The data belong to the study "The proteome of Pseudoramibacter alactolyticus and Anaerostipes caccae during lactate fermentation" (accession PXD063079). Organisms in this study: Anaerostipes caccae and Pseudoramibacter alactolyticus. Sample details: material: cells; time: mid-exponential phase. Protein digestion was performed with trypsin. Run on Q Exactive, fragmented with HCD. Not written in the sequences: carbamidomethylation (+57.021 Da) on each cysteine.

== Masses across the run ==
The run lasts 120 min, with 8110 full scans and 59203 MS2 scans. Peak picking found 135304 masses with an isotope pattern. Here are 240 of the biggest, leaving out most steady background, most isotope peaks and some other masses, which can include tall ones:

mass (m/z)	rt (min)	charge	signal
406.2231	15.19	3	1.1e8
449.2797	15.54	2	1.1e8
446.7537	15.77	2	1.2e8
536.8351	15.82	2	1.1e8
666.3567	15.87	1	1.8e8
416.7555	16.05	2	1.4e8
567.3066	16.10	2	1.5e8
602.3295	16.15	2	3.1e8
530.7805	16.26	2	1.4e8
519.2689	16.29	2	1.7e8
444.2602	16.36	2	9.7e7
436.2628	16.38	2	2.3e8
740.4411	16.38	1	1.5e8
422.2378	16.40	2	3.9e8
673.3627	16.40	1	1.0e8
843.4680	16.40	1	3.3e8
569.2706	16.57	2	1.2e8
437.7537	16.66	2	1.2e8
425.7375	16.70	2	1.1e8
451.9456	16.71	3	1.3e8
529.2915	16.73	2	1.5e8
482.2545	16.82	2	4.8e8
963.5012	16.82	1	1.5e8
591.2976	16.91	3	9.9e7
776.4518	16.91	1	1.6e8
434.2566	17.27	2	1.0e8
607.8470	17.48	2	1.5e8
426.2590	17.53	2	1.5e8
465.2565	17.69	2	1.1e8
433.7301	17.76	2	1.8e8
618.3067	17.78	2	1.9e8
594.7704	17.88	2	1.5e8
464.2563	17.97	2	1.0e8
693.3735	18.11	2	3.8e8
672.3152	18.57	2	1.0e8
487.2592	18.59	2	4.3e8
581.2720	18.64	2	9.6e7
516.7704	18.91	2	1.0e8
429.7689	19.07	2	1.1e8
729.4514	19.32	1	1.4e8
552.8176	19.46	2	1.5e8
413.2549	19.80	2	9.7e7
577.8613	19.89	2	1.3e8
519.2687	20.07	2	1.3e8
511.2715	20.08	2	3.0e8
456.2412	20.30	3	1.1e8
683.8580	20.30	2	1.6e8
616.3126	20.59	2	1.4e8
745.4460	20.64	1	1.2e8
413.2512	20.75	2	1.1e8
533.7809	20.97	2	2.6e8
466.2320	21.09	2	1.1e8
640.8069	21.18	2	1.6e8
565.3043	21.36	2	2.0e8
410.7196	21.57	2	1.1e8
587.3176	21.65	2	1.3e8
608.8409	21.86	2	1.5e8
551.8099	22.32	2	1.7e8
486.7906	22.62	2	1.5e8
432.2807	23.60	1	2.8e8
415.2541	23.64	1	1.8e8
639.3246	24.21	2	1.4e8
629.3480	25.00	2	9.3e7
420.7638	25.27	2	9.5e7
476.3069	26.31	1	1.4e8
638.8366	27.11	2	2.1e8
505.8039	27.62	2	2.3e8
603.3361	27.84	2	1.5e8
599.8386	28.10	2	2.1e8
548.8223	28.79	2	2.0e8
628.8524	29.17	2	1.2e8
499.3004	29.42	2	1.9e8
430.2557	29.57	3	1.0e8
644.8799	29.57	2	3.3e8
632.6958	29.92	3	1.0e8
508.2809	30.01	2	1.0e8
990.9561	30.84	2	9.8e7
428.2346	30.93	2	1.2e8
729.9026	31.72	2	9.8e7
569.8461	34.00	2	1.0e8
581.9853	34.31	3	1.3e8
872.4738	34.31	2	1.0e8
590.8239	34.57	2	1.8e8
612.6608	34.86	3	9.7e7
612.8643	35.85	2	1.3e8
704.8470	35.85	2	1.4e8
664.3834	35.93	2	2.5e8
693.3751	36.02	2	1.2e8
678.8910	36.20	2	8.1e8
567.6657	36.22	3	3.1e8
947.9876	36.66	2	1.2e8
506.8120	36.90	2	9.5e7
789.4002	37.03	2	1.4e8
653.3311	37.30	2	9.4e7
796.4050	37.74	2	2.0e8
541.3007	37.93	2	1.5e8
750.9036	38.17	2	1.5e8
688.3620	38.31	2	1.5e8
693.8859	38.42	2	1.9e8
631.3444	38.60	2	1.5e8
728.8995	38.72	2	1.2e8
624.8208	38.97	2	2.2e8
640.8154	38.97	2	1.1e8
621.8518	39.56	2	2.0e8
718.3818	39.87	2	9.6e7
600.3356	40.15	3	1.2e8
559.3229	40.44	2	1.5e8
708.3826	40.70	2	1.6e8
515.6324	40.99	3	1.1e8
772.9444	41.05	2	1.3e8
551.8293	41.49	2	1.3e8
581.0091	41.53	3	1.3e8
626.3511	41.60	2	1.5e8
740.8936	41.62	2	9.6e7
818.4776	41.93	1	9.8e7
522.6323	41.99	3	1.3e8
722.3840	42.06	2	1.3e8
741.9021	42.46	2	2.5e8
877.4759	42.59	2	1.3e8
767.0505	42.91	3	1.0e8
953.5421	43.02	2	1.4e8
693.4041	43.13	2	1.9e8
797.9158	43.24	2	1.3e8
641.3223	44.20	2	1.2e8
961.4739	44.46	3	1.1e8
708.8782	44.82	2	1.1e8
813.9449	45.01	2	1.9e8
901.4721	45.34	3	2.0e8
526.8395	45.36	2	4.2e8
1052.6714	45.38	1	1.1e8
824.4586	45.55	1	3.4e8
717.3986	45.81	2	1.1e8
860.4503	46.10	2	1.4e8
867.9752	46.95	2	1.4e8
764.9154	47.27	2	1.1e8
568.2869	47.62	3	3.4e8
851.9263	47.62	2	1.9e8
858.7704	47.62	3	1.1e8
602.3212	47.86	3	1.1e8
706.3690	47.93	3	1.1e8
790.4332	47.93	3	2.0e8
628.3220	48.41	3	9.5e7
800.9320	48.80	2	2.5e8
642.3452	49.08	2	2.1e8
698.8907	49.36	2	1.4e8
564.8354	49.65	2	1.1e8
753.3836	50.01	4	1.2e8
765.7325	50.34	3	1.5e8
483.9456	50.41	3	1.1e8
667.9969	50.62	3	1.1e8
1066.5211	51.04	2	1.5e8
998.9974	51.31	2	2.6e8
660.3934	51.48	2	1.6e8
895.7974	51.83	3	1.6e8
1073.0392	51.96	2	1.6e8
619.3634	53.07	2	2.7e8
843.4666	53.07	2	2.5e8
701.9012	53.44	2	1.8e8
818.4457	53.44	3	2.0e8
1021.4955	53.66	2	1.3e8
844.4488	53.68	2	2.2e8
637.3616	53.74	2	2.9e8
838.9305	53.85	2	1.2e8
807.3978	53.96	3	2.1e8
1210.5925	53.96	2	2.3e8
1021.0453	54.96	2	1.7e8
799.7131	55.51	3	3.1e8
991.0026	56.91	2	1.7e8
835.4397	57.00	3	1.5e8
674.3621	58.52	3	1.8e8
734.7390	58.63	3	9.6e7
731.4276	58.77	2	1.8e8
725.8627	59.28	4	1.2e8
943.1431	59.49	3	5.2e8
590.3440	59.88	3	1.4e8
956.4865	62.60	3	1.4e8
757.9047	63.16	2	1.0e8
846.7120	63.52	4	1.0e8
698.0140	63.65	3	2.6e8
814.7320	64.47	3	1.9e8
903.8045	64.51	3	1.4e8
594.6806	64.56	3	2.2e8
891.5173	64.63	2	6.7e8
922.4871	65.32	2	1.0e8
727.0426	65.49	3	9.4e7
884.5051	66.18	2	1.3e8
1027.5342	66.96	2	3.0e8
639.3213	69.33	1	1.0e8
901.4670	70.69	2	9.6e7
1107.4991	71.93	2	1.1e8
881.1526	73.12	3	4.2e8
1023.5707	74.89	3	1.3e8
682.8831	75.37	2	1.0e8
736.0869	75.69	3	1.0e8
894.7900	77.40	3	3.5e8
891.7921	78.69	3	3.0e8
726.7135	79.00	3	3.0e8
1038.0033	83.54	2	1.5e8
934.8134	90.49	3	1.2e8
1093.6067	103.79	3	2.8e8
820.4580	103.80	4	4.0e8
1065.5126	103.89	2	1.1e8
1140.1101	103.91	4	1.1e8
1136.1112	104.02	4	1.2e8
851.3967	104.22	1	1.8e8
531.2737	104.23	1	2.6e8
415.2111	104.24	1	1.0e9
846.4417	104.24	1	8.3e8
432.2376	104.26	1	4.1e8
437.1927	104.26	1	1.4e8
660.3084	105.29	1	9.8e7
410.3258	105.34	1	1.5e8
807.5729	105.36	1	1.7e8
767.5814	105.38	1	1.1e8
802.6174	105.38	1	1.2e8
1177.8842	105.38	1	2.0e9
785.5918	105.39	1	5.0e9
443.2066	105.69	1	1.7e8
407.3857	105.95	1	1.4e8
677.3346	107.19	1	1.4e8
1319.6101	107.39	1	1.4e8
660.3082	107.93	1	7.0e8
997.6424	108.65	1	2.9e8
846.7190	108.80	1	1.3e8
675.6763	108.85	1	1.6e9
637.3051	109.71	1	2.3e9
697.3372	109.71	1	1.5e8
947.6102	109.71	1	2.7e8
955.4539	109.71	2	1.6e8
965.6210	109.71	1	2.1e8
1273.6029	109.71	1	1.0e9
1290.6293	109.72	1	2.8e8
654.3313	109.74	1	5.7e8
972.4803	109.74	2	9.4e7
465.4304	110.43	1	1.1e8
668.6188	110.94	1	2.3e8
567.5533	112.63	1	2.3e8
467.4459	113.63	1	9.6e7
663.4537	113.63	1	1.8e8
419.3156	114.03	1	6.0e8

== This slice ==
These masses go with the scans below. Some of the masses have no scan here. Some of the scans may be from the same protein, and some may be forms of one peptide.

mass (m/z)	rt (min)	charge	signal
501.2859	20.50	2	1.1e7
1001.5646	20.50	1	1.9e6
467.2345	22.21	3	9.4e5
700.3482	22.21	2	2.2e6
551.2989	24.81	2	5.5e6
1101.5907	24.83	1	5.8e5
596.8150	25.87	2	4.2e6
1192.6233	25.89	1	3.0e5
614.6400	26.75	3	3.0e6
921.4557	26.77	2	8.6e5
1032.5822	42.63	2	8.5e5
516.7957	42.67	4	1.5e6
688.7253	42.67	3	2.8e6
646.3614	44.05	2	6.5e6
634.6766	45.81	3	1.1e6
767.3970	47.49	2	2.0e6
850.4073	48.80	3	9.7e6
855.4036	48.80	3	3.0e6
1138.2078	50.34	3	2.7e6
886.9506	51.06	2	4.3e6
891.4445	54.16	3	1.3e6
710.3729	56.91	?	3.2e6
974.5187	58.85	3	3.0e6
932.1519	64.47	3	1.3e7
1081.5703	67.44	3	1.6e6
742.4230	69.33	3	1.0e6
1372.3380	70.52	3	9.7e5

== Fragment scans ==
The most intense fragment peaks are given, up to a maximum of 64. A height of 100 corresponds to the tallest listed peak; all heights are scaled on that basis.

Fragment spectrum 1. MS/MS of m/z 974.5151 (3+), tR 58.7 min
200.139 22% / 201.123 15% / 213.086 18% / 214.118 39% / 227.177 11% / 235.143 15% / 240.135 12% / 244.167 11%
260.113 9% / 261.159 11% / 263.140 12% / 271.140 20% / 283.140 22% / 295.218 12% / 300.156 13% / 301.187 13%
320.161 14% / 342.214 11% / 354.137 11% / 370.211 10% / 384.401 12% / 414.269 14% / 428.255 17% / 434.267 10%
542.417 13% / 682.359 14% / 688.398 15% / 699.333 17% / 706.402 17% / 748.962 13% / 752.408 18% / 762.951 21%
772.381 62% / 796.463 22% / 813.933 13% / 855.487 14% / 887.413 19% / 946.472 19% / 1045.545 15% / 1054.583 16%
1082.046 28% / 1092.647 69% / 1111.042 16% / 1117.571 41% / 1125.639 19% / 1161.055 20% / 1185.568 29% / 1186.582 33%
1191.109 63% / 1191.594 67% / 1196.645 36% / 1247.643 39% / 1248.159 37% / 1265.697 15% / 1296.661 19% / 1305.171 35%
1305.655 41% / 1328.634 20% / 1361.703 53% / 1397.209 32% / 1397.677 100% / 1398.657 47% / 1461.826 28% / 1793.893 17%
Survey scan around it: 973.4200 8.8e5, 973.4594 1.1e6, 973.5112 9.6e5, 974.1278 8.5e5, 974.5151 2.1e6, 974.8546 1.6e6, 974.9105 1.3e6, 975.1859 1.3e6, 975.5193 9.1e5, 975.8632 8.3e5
Assignment: KALDLFANVRPVSIPDQGIDWTFYR - high
From: Dehydrogenase, isocitrate/isopropylmalate family (HMP0721_0767, E6MFI4)
Ion assignments: 200.139 b2, 295.218 b3-H2O, 300.156 int ALD, 428.255 b4, 688.398 b6, 699.333 y11 2+, 706.402 b13 2+, 762.951 b14 2+, 772.381 y5, 855.487 b8-H2O, 887.413 y6, 1082.046 y18 2+, 1117.571 y19 2+, 1185.568 y9, 1191.109 y20 2+, 1247.643 y21 2+, 1296.661 y22-NH3 2+, 1305.171 y22 2+, 1361.703 y23 2+, 1397.209 y24 2+, 1793.893 y15

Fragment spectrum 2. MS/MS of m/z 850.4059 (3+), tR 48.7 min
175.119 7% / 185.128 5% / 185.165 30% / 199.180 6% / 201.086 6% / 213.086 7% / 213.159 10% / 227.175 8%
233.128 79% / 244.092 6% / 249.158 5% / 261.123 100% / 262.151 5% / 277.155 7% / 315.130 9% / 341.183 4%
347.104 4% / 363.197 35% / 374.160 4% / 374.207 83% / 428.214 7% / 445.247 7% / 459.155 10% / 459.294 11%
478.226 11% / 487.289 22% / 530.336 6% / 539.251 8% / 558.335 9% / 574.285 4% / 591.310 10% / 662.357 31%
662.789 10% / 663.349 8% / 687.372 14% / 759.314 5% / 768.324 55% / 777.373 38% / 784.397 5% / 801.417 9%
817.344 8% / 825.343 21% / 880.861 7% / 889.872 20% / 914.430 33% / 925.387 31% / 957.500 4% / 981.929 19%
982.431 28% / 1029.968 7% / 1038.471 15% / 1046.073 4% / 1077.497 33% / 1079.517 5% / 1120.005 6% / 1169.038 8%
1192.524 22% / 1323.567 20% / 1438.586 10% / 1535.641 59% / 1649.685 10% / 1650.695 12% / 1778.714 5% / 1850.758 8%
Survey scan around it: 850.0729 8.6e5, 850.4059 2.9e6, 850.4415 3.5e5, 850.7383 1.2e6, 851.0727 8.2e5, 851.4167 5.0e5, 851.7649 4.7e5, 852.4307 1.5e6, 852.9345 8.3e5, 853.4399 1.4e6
Assignment: LVPYLLAENPDMDYHDALDTSR selected as M+1 - high
From: DUF975 family protein (HMP0721_0135, E6MDQ3)
Ion assignments: 175.119 y1, 185.128 int LA, 185.165 a2, 199.180 int LL-CO, 201.086 int AE, 213.086 int PD, 213.159 b2, 227.175 int LL, 233.128 int PY-CO, 244.092 int EN, 249.158 int YL-CO, 261.123 int PY, 262.151 y2, 277.155 int YL, 315.130 int AEN, 363.197 y3, 374.207 int PYL, 428.214 int LAEN, 459.155 int PDMD, 478.226 y4, 487.289 int PYLL, 539.251 y9 2+, 574.285 y5-NH3, 591.310 y5, 687.372 int PYLLAE, 759.314 y13-H2O 2+, 768.324 y13 2+, 777.373 y7, 825.343 y14 2+, 880.861 y15-H2O 2+, 889.872 y15 2+, 914.430 y8, 925.387 y16 2+, 981.929 y17 2+, 982.431 y17 2+ M+1, 1029.968 y18-NH3 2+, 1038.471 y18 2+, 1077.497 y9, 1120.005 y19 2+, 1192.524 y10, 1323.567 y11, 1438.586 y12, 1535.641 y13, 1649.685 y14, 1650.695 y14 M+1, 1778.714 y15

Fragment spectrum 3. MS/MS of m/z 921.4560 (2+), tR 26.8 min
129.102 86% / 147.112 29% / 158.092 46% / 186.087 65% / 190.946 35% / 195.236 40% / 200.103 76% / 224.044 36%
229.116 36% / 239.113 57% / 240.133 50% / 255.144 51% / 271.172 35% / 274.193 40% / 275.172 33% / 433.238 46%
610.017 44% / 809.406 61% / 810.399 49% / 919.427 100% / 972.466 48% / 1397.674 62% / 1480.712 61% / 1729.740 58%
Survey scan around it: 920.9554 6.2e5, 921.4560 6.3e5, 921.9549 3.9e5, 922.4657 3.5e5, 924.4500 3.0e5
Assignment: AAGMLLDHIGYHEASQK selected as M+1 - fairly high
From: Dehydrogenase, isocitrate/isopropylmalate family (HMP0721_0767, E6MFI4)
Ion assignments: 129.102 y1-H2O, 147.112 y1, 200.103 b3, 275.172 y2, 433.238 y4, 809.406 b8, 919.427 y8, 1397.674 y12

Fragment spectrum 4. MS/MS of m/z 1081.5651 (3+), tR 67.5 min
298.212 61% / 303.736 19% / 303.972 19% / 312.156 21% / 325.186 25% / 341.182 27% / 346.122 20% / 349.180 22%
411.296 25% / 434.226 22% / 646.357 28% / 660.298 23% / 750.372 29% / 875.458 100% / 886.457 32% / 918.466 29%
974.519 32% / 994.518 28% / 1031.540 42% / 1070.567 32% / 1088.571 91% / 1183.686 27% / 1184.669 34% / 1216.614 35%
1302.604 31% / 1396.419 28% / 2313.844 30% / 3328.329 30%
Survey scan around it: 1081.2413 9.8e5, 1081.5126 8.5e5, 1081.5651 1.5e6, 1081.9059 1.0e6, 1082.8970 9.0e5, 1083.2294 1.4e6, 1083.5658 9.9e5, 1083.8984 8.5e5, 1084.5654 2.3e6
Assignment: VVVLPN(+0.98)LYGDIITDEAAELQGGVGTAGSANIGK - medium; alternatively VVVLPNLYGDIITDEAAELQGGVGTAGSANIGK selected as M+1 - very low
The extra dalton could be deamidation or an isotope peak.
From: Dehydrogenase, isocitrate/isopropylmalate family (HMP0721_0767, E6MFI4)
Ion assignments (top candidate): 298.212 b3, 346.122 int TDE, 411.296 b4, 646.357 y7, 875.458 y10, 974.519 y11, 1031.540 y12, 1070.567 y13-H2O, 1088.571 y13, 1184.669 b11, 1216.614 y14

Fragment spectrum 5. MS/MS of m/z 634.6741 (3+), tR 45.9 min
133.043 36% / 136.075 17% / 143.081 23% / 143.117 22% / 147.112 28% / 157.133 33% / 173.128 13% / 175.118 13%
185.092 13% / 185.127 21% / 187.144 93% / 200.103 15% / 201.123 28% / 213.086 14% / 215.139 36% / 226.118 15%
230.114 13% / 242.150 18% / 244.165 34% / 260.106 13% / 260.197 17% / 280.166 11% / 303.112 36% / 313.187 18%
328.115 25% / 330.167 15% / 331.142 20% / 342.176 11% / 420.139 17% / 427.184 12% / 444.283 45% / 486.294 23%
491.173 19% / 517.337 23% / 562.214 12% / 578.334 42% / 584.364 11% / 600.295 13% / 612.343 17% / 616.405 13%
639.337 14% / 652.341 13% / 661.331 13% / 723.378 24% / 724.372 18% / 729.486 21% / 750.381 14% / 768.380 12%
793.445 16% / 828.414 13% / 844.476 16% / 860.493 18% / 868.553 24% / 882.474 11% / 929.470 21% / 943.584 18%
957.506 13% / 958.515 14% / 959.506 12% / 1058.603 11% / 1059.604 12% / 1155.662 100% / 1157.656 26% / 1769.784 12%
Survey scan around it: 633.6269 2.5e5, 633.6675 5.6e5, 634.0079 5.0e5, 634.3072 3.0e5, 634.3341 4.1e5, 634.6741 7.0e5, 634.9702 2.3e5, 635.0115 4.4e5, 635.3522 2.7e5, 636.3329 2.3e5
Assignment: AACMQAIPDDVLVELKK selected as M+1 - fairly high
From: Dehydrogenase, isocitrate/isopropylmalate family (HMP0721_0767, E6MFI4)
Ion assignments: 133.043 imm(C(cam)), 143.081 b2, 147.112 y1, 303.112 b3, 313.187 int QAI, 328.115 int PDD, 331.142 int MQA, 420.139 int CMQ, 427.184 int PDDV, 491.173 int ACMQ, 517.337 y4, 562.214 b5, 578.334 y10 2+, 616.405 y5, 639.337 int PDDVLV, 729.486 y6, 943.584 y8, 1058.603 y9, 1059.604 y9 M+1, 1155.662 y10

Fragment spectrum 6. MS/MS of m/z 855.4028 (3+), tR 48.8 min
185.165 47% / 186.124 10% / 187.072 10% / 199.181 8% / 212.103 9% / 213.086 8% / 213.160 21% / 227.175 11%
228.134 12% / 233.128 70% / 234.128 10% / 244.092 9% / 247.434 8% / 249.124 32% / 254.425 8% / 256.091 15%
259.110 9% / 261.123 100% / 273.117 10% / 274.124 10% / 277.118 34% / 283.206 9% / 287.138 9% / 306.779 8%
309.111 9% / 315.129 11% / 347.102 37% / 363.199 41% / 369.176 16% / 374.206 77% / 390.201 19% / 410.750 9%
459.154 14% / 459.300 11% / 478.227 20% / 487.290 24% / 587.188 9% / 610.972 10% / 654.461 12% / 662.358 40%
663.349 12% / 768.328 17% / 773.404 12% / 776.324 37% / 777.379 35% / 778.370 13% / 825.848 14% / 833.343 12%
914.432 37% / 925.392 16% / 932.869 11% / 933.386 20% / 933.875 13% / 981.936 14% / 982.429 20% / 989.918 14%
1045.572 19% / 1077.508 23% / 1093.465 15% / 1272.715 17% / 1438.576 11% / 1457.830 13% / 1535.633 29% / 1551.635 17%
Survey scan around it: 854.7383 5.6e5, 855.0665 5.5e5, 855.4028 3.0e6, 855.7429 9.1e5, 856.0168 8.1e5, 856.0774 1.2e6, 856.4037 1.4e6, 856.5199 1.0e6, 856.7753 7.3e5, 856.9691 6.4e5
Assignment: LVPYLLAENPDM(+15.99)DYHDALDTSR - high
From: DUF975 family protein (HMP0721_0135, E6MDQ3)
Ion assignments: 185.165 a2, 213.160 b2, 315.129 int AEN, 363.199 y3, 374.206 int PYL, 478.227 y4, 487.290 int PYLL, 662.358 y6, 776.324 y13 2+, 777.379 y7, 833.343 y14 2+, 914.432 y8, 933.386 y16 2+, 989.918 y17 2+, 1077.508 y9, 1551.635 y13

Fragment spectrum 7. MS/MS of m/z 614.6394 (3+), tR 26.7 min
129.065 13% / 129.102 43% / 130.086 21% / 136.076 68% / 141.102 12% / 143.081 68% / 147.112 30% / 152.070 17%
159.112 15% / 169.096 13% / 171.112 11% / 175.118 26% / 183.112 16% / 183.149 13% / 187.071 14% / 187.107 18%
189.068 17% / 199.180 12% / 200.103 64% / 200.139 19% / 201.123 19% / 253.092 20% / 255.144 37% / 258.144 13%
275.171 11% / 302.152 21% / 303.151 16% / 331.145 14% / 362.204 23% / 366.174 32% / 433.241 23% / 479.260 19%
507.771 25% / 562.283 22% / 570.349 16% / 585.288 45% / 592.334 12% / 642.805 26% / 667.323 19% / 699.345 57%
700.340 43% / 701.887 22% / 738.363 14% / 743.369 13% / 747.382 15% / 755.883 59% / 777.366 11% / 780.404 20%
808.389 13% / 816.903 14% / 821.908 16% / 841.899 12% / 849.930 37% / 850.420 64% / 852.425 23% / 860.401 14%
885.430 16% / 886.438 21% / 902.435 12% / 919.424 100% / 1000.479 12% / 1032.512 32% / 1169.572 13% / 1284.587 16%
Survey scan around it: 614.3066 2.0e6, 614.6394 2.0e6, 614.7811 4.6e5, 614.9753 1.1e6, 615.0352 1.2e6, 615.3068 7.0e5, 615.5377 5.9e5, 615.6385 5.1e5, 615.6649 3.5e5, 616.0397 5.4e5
Assignment: AAGMLLDHIGYHEASQK selected as M+1 - high
From: Dehydrogenase, isocitrate/isopropylmalate family (HMP0721_0767, E6MFI4)
Ion assignments: 129.065 int AG, 129.102 y1-H2O, 130.086 y1-NH3, 136.076 imm(Y), 143.081 b2, 147.112 y1, 171.112 int IG, 189.068 int GM, 200.103 b3, 253.092 int DH, 258.144 y2-NH3, 275.171 y2, 302.152 int GML, 303.151 a4, 331.145 b4, 362.204 y3, 366.174 int LDH, 433.241 y4, 479.260 int LLDH, 562.283 y5, 585.288 y10 2+, 642.805 y11 2+, 699.345 y6, 747.382 y13-NH3 2+, 755.883 y13 2+, 849.930 y15 2+, 885.430 y16 2+, 919.424 y8, 1032.512 y9, 1169.572 y10, 1284.587 y11

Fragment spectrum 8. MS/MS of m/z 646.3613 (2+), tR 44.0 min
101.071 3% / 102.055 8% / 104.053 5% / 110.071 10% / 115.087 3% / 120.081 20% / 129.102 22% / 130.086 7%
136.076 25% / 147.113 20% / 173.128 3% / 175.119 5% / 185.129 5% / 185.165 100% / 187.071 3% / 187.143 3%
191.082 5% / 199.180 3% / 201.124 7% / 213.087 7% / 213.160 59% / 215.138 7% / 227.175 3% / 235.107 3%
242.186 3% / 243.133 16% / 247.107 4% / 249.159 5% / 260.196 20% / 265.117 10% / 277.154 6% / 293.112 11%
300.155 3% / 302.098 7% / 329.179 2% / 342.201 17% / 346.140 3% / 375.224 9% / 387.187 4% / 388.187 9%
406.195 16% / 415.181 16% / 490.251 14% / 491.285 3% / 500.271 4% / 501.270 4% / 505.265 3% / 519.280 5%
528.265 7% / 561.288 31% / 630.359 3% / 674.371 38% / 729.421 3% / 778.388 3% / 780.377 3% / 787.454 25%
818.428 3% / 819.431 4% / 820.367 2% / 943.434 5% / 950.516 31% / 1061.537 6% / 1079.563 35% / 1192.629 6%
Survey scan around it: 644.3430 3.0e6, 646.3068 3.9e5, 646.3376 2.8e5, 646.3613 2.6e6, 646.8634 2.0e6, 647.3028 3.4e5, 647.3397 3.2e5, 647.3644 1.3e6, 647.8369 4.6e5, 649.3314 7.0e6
Assignment: VLEYLLADDIK - high
From: Dehydrogenase, isocitrate/isopropylmalate family (HMP0721_0767, E6MFI4)
Ion assignments: 102.055 imm(E), 129.102 y1-H2O, 130.086 y1-NH3, 136.076 imm(Y), 147.113 y1, 185.129 int LA, 185.165 a2, 187.071 int AD, 199.180 int LL-CO, 213.160 b2, 215.138 int LE-CO, 227.175 int LL, 242.186 y2-H2O, 243.133 int LE, 249.159 int YL-CO, 260.196 y2, 265.117 int EY-CO, 277.154 int YL, 293.112 int EY, 300.155 int LAD, 302.098 int ADD, 329.179 y6-NH3 2+, 342.201 b3, 375.224 y3, 388.187 int LEY-H2O, 406.195 int LEY, 415.181 int LADD, 490.251 y4, 505.265 b4, 519.280 int LEYL, 561.288 y5, 674.371 y6, 787.454 y7, 950.516 y8, 1079.563 y9

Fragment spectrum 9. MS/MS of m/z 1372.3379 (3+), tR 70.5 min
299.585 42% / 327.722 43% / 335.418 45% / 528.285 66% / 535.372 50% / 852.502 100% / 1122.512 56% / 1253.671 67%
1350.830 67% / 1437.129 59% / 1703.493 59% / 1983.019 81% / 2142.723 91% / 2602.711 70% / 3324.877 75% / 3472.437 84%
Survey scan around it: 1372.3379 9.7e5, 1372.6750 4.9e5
Assignment: LVLTGRPDGATGDAYAQYVMDTLSRDDLNEIYAFYAK selected as M+2 - low; alternatively LVLTGRPDGATGDAYAQYVMDTLSRDDLN(+0.98)EIYAFYAK selected as M+1 - very low
The extra dalton could be deamidation or an isotope peak.
From: Dehydrogenase, isocitrate/isopropylmalate family (HMP0721_0767, E6MFI4), if the peptide is right
Ion assignments (top candidate): 528.285 y4, 852.502 b8, 1253.671 b13

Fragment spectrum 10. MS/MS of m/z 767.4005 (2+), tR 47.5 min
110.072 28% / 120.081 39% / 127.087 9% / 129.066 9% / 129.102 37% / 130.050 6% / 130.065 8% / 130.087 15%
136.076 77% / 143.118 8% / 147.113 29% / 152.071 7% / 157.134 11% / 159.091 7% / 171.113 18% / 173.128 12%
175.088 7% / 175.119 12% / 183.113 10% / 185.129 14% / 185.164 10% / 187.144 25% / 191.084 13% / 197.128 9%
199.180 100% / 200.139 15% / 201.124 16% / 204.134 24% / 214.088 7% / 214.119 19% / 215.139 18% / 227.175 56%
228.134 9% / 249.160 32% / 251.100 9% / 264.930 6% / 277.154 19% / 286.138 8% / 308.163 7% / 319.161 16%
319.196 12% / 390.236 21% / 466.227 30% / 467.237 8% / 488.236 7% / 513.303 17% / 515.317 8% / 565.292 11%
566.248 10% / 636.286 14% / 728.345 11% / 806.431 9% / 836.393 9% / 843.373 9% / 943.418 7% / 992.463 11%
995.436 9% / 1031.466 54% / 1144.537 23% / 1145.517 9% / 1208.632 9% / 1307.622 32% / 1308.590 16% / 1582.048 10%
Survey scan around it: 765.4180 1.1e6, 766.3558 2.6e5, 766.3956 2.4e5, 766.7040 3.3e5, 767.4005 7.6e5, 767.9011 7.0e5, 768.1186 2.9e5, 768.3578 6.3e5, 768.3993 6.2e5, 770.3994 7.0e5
Assignment: LIYLSTDYVFDGK - fairly high
From: dTDP-4-dehydrorhamnose reductase (rfbD, E6MDK7)
Ion assignments: 120.081 imm(F), 129.102 y1-H2O, 130.087 y1-NH3, 136.076 imm(Y), 147.113 y1, 173.128 int LS-CO, 183.113 int LS-H2O, 199.180 a2, 201.124 int LS, 204.134 y2, 227.175 b2, 249.160 int IY-CO, 277.154 int IY, 319.161 y3, 390.236 b3, 466.227 y4, 565.292 y5, 806.431 b7, 843.373 y7, 1031.466 y9, 1144.537 y10, 1307.622 y11

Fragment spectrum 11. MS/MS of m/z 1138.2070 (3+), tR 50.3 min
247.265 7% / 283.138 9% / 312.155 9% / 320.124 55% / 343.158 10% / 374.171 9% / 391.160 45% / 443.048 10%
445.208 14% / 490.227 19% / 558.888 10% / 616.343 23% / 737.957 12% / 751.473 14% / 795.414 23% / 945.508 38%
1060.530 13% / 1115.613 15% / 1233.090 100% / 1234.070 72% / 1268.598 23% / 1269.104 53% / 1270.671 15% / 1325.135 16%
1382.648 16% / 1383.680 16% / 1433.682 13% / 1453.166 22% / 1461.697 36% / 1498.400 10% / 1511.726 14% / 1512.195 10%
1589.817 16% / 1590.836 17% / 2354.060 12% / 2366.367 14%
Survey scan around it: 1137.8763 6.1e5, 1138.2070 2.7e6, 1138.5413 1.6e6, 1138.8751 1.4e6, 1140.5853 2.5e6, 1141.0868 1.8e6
Assignment: GFDAVGTDLAPANEAYDDYRPLDITDEAAVAR selected as M+1 - fairly high
From: dTDP-4-dehydrorhamnose reductase (rfbD, E6MDK7)
Ion assignments: 283.138 int PAN, 320.124 b3, 343.158 int DAVG, 391.160 b4, 490.227 b5, 616.343 y6, 795.414 y14 2+, 945.508 y9, 1060.530 y10, 1233.090 y22 2+, 1234.070 b23 2+, 1268.598 y23 2+, 1269.104 y23 2+ M+1, 1270.671 y12, 1325.135 y24 2+, 1382.648 y25 2+, 1453.166 y27-NH3 2+, 1461.697 y27 2+, 1589.817 y14

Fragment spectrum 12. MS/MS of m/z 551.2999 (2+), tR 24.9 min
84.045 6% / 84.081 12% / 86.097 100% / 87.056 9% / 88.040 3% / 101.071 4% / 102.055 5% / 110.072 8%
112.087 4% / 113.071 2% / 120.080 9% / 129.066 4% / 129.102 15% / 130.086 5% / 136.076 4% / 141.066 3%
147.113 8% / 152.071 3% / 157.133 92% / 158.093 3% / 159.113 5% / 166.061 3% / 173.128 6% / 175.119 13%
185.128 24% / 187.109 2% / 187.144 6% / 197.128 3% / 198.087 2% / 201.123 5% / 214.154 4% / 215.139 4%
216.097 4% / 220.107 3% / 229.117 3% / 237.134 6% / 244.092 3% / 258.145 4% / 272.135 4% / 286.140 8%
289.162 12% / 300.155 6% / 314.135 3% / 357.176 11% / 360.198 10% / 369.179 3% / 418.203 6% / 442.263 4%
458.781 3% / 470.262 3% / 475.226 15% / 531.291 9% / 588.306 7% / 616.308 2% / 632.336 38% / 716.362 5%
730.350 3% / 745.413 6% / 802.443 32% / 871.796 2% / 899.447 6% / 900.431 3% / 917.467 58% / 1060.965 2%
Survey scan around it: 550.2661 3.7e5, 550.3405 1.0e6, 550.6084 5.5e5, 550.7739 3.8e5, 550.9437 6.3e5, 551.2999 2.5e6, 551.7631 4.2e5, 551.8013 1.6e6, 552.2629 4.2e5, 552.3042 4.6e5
Assignment: AIDGLTIENR - high
From: Dehydrogenase, isocitrate/isopropylmalate family (HMP0721_0767, E6MFI4)
Ion assignments: 84.045 imm(E-H2O), 86.097 imm(L/I), 87.056 imm(N), 88.040 imm(D), 102.055 imm(E), 112.087 imm(R-NH3), 157.133 a2, 158.093 y1-NH3, 175.119 y1, 185.128 b2, 187.144 int LT-CO, 197.128 int LT-H2O, 201.123 int ID-CO, 215.139 int LT, 216.097 int EN-CO, 229.117 int ID, 244.092 int EN, 272.135 y2-NH3, 286.140 int IDG, 289.162 y2, 300.155 b3, 357.176 b4, 418.203 y3, 442.263 a5, 470.262 b5, 531.291 y4, 632.336 y5, 745.413 y6, 802.443 y7, 899.447 y8-H2O, 917.467 y8

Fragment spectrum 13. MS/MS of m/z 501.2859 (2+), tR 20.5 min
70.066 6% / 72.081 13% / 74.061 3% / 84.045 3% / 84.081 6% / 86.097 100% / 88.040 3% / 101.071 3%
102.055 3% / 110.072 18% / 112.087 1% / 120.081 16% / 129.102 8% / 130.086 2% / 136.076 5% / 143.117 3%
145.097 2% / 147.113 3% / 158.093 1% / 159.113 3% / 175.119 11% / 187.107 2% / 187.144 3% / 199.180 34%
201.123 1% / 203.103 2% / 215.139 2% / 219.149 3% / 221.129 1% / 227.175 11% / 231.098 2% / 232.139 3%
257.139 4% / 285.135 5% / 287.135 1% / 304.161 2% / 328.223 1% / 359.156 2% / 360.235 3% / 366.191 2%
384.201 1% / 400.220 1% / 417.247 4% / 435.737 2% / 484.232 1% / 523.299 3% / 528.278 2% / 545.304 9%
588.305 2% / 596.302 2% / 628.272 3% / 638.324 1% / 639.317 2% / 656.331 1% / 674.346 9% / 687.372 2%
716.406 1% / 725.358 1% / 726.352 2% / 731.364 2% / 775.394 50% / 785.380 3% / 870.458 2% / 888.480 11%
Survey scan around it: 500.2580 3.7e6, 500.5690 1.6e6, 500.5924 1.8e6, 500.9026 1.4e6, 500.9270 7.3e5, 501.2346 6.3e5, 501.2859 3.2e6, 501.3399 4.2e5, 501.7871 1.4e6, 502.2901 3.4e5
Assignment: ILTEQLER - high
From: Dehydrogenase, isocitrate/isopropylmalate family (HMP0721_0767, E6MFI4)
Ion assignments: 74.061 imm(T), 84.045 imm(E-H2O), 86.097 imm(L/I), 101.071 imm(Q), 102.055 imm(E), 112.087 imm(R-NH3), 158.093 y1-NH3, 175.119 y1, 187.144 int LT-CO, 199.180 a2, 203.103 int TE-CO, 215.139 int LT, 227.175 b2, 231.098 int TE, 287.135 y2-NH3, 304.161 y2, 328.223 b3, 359.156 int TEQ, 400.220 y3-NH3, 417.247 y3, 435.737 y7-H2O 2+, 528.278 y4-NH3, 545.304 y4, 656.331 y5-H2O, 674.346 y5, 775.394 y6, 888.480 y7

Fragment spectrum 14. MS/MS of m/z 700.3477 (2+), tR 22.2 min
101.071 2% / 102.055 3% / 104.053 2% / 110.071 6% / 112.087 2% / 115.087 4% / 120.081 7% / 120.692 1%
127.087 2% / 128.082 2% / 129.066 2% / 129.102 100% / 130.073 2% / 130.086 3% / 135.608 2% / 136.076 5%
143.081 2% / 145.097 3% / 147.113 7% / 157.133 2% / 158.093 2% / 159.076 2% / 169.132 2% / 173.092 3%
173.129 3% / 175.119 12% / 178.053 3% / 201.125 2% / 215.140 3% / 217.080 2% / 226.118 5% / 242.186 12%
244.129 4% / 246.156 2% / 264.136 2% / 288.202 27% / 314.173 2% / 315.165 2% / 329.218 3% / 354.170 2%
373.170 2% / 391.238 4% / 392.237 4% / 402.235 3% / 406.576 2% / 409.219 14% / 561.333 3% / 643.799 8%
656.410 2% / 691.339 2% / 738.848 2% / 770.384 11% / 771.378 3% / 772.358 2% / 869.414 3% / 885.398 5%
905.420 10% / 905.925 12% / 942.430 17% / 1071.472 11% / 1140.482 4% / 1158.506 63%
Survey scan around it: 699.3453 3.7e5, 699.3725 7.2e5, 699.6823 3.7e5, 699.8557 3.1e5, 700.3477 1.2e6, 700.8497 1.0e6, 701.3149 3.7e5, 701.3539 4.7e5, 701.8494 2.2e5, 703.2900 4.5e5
Assignment: LKSEGDFVDYAR - high
From: Dehydrogenase, isocitrate/isopropylmalate family (HMP0721_0767, E6MFI4)
Ion assignments: 102.055 imm(E), 112.087 imm(R-NH3), 120.081 imm(F), 136.076 imm(Y), 158.093 y1-NH3, 175.119 y1, 217.080 int SE, 242.186 b2, 246.156 y2, 329.218 b3, 409.219 y3, 643.799 y11 2+, 691.339 prec-H2O 2+, 770.384 y6, 942.430 y8, 1071.472 y9, 1158.506 y10

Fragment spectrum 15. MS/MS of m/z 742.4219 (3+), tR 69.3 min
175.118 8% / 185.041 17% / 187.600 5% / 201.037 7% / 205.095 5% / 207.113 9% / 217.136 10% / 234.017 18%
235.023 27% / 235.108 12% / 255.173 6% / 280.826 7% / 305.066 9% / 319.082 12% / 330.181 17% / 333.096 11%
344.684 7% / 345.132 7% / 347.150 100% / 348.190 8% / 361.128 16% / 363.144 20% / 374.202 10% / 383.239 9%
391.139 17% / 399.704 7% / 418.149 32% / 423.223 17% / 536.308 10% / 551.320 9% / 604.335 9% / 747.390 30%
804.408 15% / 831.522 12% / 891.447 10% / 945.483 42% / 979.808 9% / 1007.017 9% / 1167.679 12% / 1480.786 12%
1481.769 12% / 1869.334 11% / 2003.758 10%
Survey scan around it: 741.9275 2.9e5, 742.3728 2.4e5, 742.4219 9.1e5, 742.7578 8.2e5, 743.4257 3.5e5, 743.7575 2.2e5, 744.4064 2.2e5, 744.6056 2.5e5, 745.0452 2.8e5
Assignment: FSILGVKPPIDIPTPWAFAR - fairly high
From: 4-diphosphocytidyl-2-C-methyl-D-erythritol kinase (ispE, E6MH47)
Ion assignments: 175.118 y1, 207.113 a2, 235.108 b2, 330.181 b3-H2O, 348.190 b3, 374.202 y6 2+, 423.223 int PPID, 536.308 int PPIDI, 747.390 y6, 945.483 y8, 1167.679 b11, 1480.786 y13

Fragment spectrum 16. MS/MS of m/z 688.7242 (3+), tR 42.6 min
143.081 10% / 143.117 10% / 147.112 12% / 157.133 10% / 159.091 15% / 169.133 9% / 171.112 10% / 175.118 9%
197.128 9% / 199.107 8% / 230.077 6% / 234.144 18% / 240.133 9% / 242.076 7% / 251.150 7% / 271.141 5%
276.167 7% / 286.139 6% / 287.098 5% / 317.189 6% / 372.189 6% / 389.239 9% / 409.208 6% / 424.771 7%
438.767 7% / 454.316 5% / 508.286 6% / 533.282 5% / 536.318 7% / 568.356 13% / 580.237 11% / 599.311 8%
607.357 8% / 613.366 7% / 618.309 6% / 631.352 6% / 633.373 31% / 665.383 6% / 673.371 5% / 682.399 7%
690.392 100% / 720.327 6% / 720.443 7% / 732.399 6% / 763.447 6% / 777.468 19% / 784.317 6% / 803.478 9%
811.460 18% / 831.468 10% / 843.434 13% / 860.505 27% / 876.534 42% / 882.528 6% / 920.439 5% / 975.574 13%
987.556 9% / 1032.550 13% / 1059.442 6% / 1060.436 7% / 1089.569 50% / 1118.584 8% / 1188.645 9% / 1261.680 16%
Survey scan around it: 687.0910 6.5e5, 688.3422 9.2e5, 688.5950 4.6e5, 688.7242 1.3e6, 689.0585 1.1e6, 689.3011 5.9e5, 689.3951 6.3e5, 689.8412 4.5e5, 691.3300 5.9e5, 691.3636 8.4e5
Assignment: KEHIVIGVVGGDGIGPFITR - high
From: Dehydrogenase, isocitrate/isopropylmalate family (HMP0721_0767, E6MFI4)
Ion assignments: 143.117 int IG-CO, 171.112 int IG, 175.118 y1, 230.077 int GGD, 240.133 b2-H2O, 251.150 int HI, 276.167 y2, 286.139 int DGI, 287.098 int GGDG, 317.189 y5 2+, 389.239 b7 2+, 438.767 b8 2+, 508.286 b4, 536.318 y4, 607.357 b5, 631.352 b13 2+, 633.373 y5, 673.371 y6-NH3, 690.392 y6, 720.443 b6, 777.468 b7, 803.478 y7, 860.505 y8, 876.534 b8, 1032.550 y10, 1089.569 y11, 1188.645 y12, 1261.680 b13

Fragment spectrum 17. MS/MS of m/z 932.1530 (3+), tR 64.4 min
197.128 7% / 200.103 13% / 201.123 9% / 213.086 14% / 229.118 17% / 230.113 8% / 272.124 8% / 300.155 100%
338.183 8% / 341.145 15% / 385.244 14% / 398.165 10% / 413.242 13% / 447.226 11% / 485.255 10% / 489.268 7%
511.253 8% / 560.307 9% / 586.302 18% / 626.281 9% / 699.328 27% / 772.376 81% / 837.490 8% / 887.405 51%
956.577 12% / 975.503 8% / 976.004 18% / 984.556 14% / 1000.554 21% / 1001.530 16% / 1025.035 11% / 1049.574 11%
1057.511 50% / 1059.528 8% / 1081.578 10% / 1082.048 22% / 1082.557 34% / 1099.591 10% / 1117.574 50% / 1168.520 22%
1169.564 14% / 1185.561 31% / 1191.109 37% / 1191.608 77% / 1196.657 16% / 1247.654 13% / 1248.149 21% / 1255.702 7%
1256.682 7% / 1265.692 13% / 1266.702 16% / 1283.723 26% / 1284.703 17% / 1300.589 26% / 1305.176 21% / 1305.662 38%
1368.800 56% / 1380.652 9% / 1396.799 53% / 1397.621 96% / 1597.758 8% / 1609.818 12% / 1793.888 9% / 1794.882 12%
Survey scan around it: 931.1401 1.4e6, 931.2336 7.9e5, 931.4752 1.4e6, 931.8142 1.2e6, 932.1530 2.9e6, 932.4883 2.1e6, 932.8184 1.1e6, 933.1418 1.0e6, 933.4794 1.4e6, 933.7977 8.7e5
Assignment: ALDLFANVRPVSIPDQGIDWTFYR selected as M+1 - high
From: Dehydrogenase, isocitrate/isopropylmalate family (HMP0721_0767, E6MFI4)
Ion assignments: 197.128 int PV, 201.123 int SI, 213.086 int PD, 229.118 int LD, 300.155 b3, 338.183 y2, 341.145 int PDQ, 385.244 a4, 398.165 int PDQG, 413.242 b4, 447.226 int DLFA, 485.255 y3, 489.268 int LDLF, 511.253 int PDQGI, 560.307 b5, 586.302 y4, 626.281 int PDQGID, 699.328 y11 2+, 772.376 y5, 887.405 y6, 975.503 y16 2+, 976.004 y16 2+ M+1, 1000.554 b9, 1025.035 y17 2+, 1057.511 y8, 1082.048 y18 2+, 1082.557 y18 2+ M+1, 1117.574 y19 2+, 1168.520 y9-NH3, 1185.561 y9, 1191.109 y20 2+, 1191.608 y20 2+ M+1, 1196.657 b11, 1247.654 y21 2+, 1248.149 y21 2+ M+1, 1265.692 b12-H2O, 1266.702 b12-NH3, 1283.723 b12, 1300.589 y10, 1305.176 y22 2+, 1368.800 a13, 1396.799 b13, 1397.621 y11, 1597.758 y13, 1793.888 y15, 1794.882 y15 M+1

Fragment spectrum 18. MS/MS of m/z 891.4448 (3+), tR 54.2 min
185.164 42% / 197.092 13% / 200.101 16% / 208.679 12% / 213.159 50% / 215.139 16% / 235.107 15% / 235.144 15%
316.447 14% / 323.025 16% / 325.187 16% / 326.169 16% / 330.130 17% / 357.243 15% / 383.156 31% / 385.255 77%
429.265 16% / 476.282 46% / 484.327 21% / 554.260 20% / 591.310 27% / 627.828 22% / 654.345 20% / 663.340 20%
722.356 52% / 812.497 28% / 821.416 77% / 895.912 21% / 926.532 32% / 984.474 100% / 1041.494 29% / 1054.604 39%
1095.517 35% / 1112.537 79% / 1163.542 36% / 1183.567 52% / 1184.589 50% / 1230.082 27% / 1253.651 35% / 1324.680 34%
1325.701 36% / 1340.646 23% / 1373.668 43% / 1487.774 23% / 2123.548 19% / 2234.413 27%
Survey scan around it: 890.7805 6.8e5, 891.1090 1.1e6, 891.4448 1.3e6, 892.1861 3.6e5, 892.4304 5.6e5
Assignment: LVLTGRPDGATGDAYAQYVMDTLSR selected as M+2 - fairly high
From: Dehydrogenase, isocitrate/isopropylmalate family (HMP0721_0767, E6MFI4)
Ion assignments: 185.164 a2, 200.101 int AQ, 213.159 b2, 215.139 int LT, 235.107 int AY, 476.282 y4, 591.310 y5, 654.345 b14-NH3 2+, 722.356 y6, 821.416 y7, 984.474 y8, 1095.517 y9-NH3, 1112.537 y9, 1183.567 y10, 1253.651 b13, 1324.680 b14, 1487.774 b15

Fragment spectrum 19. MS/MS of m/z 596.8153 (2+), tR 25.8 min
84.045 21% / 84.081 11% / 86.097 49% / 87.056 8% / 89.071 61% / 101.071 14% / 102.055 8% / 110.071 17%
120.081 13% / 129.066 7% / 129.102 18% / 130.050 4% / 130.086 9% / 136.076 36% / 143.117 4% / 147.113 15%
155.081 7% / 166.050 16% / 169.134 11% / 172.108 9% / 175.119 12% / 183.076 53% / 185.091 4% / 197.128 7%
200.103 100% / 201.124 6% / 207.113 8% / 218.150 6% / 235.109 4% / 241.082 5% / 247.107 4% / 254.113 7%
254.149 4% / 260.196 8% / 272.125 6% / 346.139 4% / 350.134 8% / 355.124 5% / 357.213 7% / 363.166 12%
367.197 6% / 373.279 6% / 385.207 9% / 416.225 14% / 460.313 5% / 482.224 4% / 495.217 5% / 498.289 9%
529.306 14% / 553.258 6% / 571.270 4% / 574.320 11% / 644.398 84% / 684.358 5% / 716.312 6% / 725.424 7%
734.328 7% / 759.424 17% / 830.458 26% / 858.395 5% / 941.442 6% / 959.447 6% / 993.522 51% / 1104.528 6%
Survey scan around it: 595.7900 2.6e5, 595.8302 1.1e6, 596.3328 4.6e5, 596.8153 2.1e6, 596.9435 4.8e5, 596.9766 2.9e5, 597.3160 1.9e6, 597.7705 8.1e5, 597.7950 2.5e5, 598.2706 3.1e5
Assignment: AQYADPSSIIK - high
From: Dehydrogenase, isocitrate/isopropylmalate family (HMP0721_0767, E6MFI4)
Ion assignments: 84.045 imm(Q-NH3), 84.081 imm(K-NH3), 86.097 imm(L/I), 101.071 imm(Q), 129.102 y1-H2O, 130.086 y1-NH3, 136.076 imm(Y), 147.113 y1, 172.108 a2, 183.076 b2-NH3, 185.091 int PS, 200.103 b2, 201.124 int SI, 207.113 int YA-CO, 235.109 int YA, 254.113 int PSS-H2O, 260.196 y2, 272.125 int PSS, 346.139 b3-NH3, 350.134 int YAD, 363.166 b3, 373.279 y3, 385.207 int PSSI, 460.313 y4, 498.289 int PSSII, 644.398 y6, 759.424 y7, 830.458 y8, 993.522 y9

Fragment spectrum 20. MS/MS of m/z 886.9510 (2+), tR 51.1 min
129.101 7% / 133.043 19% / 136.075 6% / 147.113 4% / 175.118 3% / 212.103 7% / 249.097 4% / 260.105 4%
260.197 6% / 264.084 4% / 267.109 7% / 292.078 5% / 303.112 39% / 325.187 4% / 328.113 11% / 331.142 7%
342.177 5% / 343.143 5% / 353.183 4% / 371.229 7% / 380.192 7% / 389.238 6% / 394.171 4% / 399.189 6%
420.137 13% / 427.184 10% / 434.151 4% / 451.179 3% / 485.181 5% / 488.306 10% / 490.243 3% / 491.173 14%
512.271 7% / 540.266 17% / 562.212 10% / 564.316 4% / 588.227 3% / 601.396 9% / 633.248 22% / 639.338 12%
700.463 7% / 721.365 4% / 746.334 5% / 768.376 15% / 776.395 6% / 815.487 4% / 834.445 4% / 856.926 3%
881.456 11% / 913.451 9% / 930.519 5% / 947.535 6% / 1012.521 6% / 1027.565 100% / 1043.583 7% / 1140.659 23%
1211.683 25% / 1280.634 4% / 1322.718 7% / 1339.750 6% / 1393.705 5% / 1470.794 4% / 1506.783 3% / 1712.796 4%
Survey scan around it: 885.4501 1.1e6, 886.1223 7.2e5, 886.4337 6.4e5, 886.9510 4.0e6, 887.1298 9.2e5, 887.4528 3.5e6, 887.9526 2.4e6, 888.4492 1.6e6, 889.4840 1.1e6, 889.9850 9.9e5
Assignment: AACMQAIPDDVLVELK - high
From: Dehydrogenase, isocitrate/isopropylmalate family (HMP0721_0767, E6MFI4)
Ion assignments: 129.101 y1-H2O, 133.043 imm(C(cam)), 147.113 y1, 260.105 int MQ, 260.197 y2, 264.084 int CM-CO, 292.078 int CM, 303.112 b3, 328.113 int PDD, 331.142 int MQA, 371.229 y3-H2O, 389.238 y3, 420.137 int CMQ, 427.184 int PDDV, 434.151 b4, 488.306 y4, 491.173 int ACMQ, 540.266 int PDDVL, 562.212 b5, 601.396 y5, 633.248 b6, 639.338 int PDDVLV, 700.463 y6, 746.334 b7, 815.487 y7, 930.519 y8, 1027.565 y9, 1140.659 y10, 1211.683 y11, 1322.718 y12-NH3, 1339.750 y12, 1470.794 y13

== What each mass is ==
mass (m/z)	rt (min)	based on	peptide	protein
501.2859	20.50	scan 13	ILTEQLER	Dehydrogenase, isocitrate/isopropylmalate family (E6MFI4)
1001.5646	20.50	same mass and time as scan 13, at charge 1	ILTEQLER	Dehydrogenase, isocitrate/isopropylmalate family (E6MFI4)
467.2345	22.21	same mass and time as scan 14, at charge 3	LKSEGDFVDYAR	Dehydrogenase, isocitrate/isopropylmalate family (E6MFI4)
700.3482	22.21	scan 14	LKSEGDFVDYAR	Dehydrogenase, isocitrate/isopropylmalate family (E6MFI4)
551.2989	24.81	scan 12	AIDGLTIENR	Dehydrogenase, isocitrate/isopropylmalate family (E6MFI4)
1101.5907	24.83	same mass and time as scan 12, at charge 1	AIDGLTIENR	Dehydrogenase, isocitrate/isopropylmalate family (E6MFI4)
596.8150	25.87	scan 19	AQYADPSSIIK	Dehydrogenase, isocitrate/isopropylmalate family (E6MFI4)
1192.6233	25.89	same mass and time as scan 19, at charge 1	AQYADPSSIIK	Dehydrogenase, isocitrate/isopropylmalate family (E6MFI4)
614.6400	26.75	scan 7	AAGMLLDHIGYHEASQK selected as M+1	Dehydrogenase, isocitrate/isopropylmalate family (E6MFI4)
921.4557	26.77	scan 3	AAGMLLDHIGYHEASQK selected as M+1	Dehydrogenase, isocitrate/isopropylmalate family (E6MFI4)
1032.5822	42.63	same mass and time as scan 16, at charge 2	KEHIVIGVVGGDGIGPFITR	Dehydrogenase, isocitrate/isopropylmalate family (E6MFI4)
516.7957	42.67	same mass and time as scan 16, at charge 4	KEHIVIGVVGGDGIGPFITR	Dehydrogenase, isocitrate/isopropylmalate family (E6MFI4)
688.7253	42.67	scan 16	KEHIVIGVVGGDGIGPFITR	Dehydrogenase, isocitrate/isopropylmalate family (E6MFI4)
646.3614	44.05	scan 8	VLEYLLADDIK	Dehydrogenase, isocitrate/isopropylmalate family (E6MFI4)
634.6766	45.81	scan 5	AACMQAIPDDVLVELKK selected as M+1	Dehydrogenase, isocitrate/isopropylmalate family (E6MFI4)
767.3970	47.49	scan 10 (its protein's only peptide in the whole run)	LIYLSTDYVFDGK	rfbD (rests on one peptide)
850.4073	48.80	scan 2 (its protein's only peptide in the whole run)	LVPYLLAENPDMDYHDALDTSR selected as M+1	DUF975 family protein (E6MDQ3) (rests on one peptide)
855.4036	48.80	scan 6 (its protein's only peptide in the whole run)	LVPYLLAENPDM(+15.99)DYHDALDTSR	DUF975 family protein (E6MDQ3) (rests on one peptide)
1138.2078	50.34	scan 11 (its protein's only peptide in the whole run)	GFDAVGTDLAPANEAYDDYRPLDITDEAAVAR selected as M+1	rfbD (rests on one peptide)
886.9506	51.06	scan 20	AACMQAIPDDVLVELK	Dehydrogenase, isocitrate/isopropylmalate family (E6MFI4)
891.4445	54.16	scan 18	LVLTGRPDGATGDAYAQYVMDTLSR selected as M+2	Dehydrogenase, isocitrate/isopropylmalate family (E6MFI4)
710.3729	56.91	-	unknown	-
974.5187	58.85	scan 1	KALDLFANVRPVSIPDQGIDWTFYR	Dehydrogenase, isocitrate/isopropylmalate family (E6MFI4)
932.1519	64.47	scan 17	ALDLFANVRPVSIPDQGIDWTFYR selected as M+1	Dehydrogenase, isocitrate/isopropylmalate family (E6MFI4)
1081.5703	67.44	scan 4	VVVLPN(+0.98)LYGDIITDEAAELQGGVGTAGSANIGK (uncertain)	Dehydrogenase, isocitrate/isopropylmalate family (E6MFI4)
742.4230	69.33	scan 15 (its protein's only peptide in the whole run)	FSILGVKPPIDIPTPWAFAR	ispE (rests on one peptide)
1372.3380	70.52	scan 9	LVLTGRPDGATGDAYAQYVMDTLSRDDLNEIYAFYAK selected as M+2 (uncertain)	Dehydrogenase, isocitrate/isopropylmalate family (E6MFI4), if the peptide is right

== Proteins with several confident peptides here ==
- Scans 1, 3, 4, 5, 7, 8, 12, 13, 14, 16, 17, 18, 19 and 20: 13 peptides of Dehydrogenase, isocitrate/isopropylmalate family (HMP0721_0767, E6MFI4). These scans cover residues 25-32, 36-67, 72-82, 90-116, 146-170, 276-308, 329-356 and 371-395 of its 407 residues. Scan 9 may belong here too.
- Scans 10 and 11: 2 peptides of dTDP-4-dehydrorhamnose reductase (rfbD, E6MDK7). These scans cover residues 24-55 and 108-120 of its 298 residues.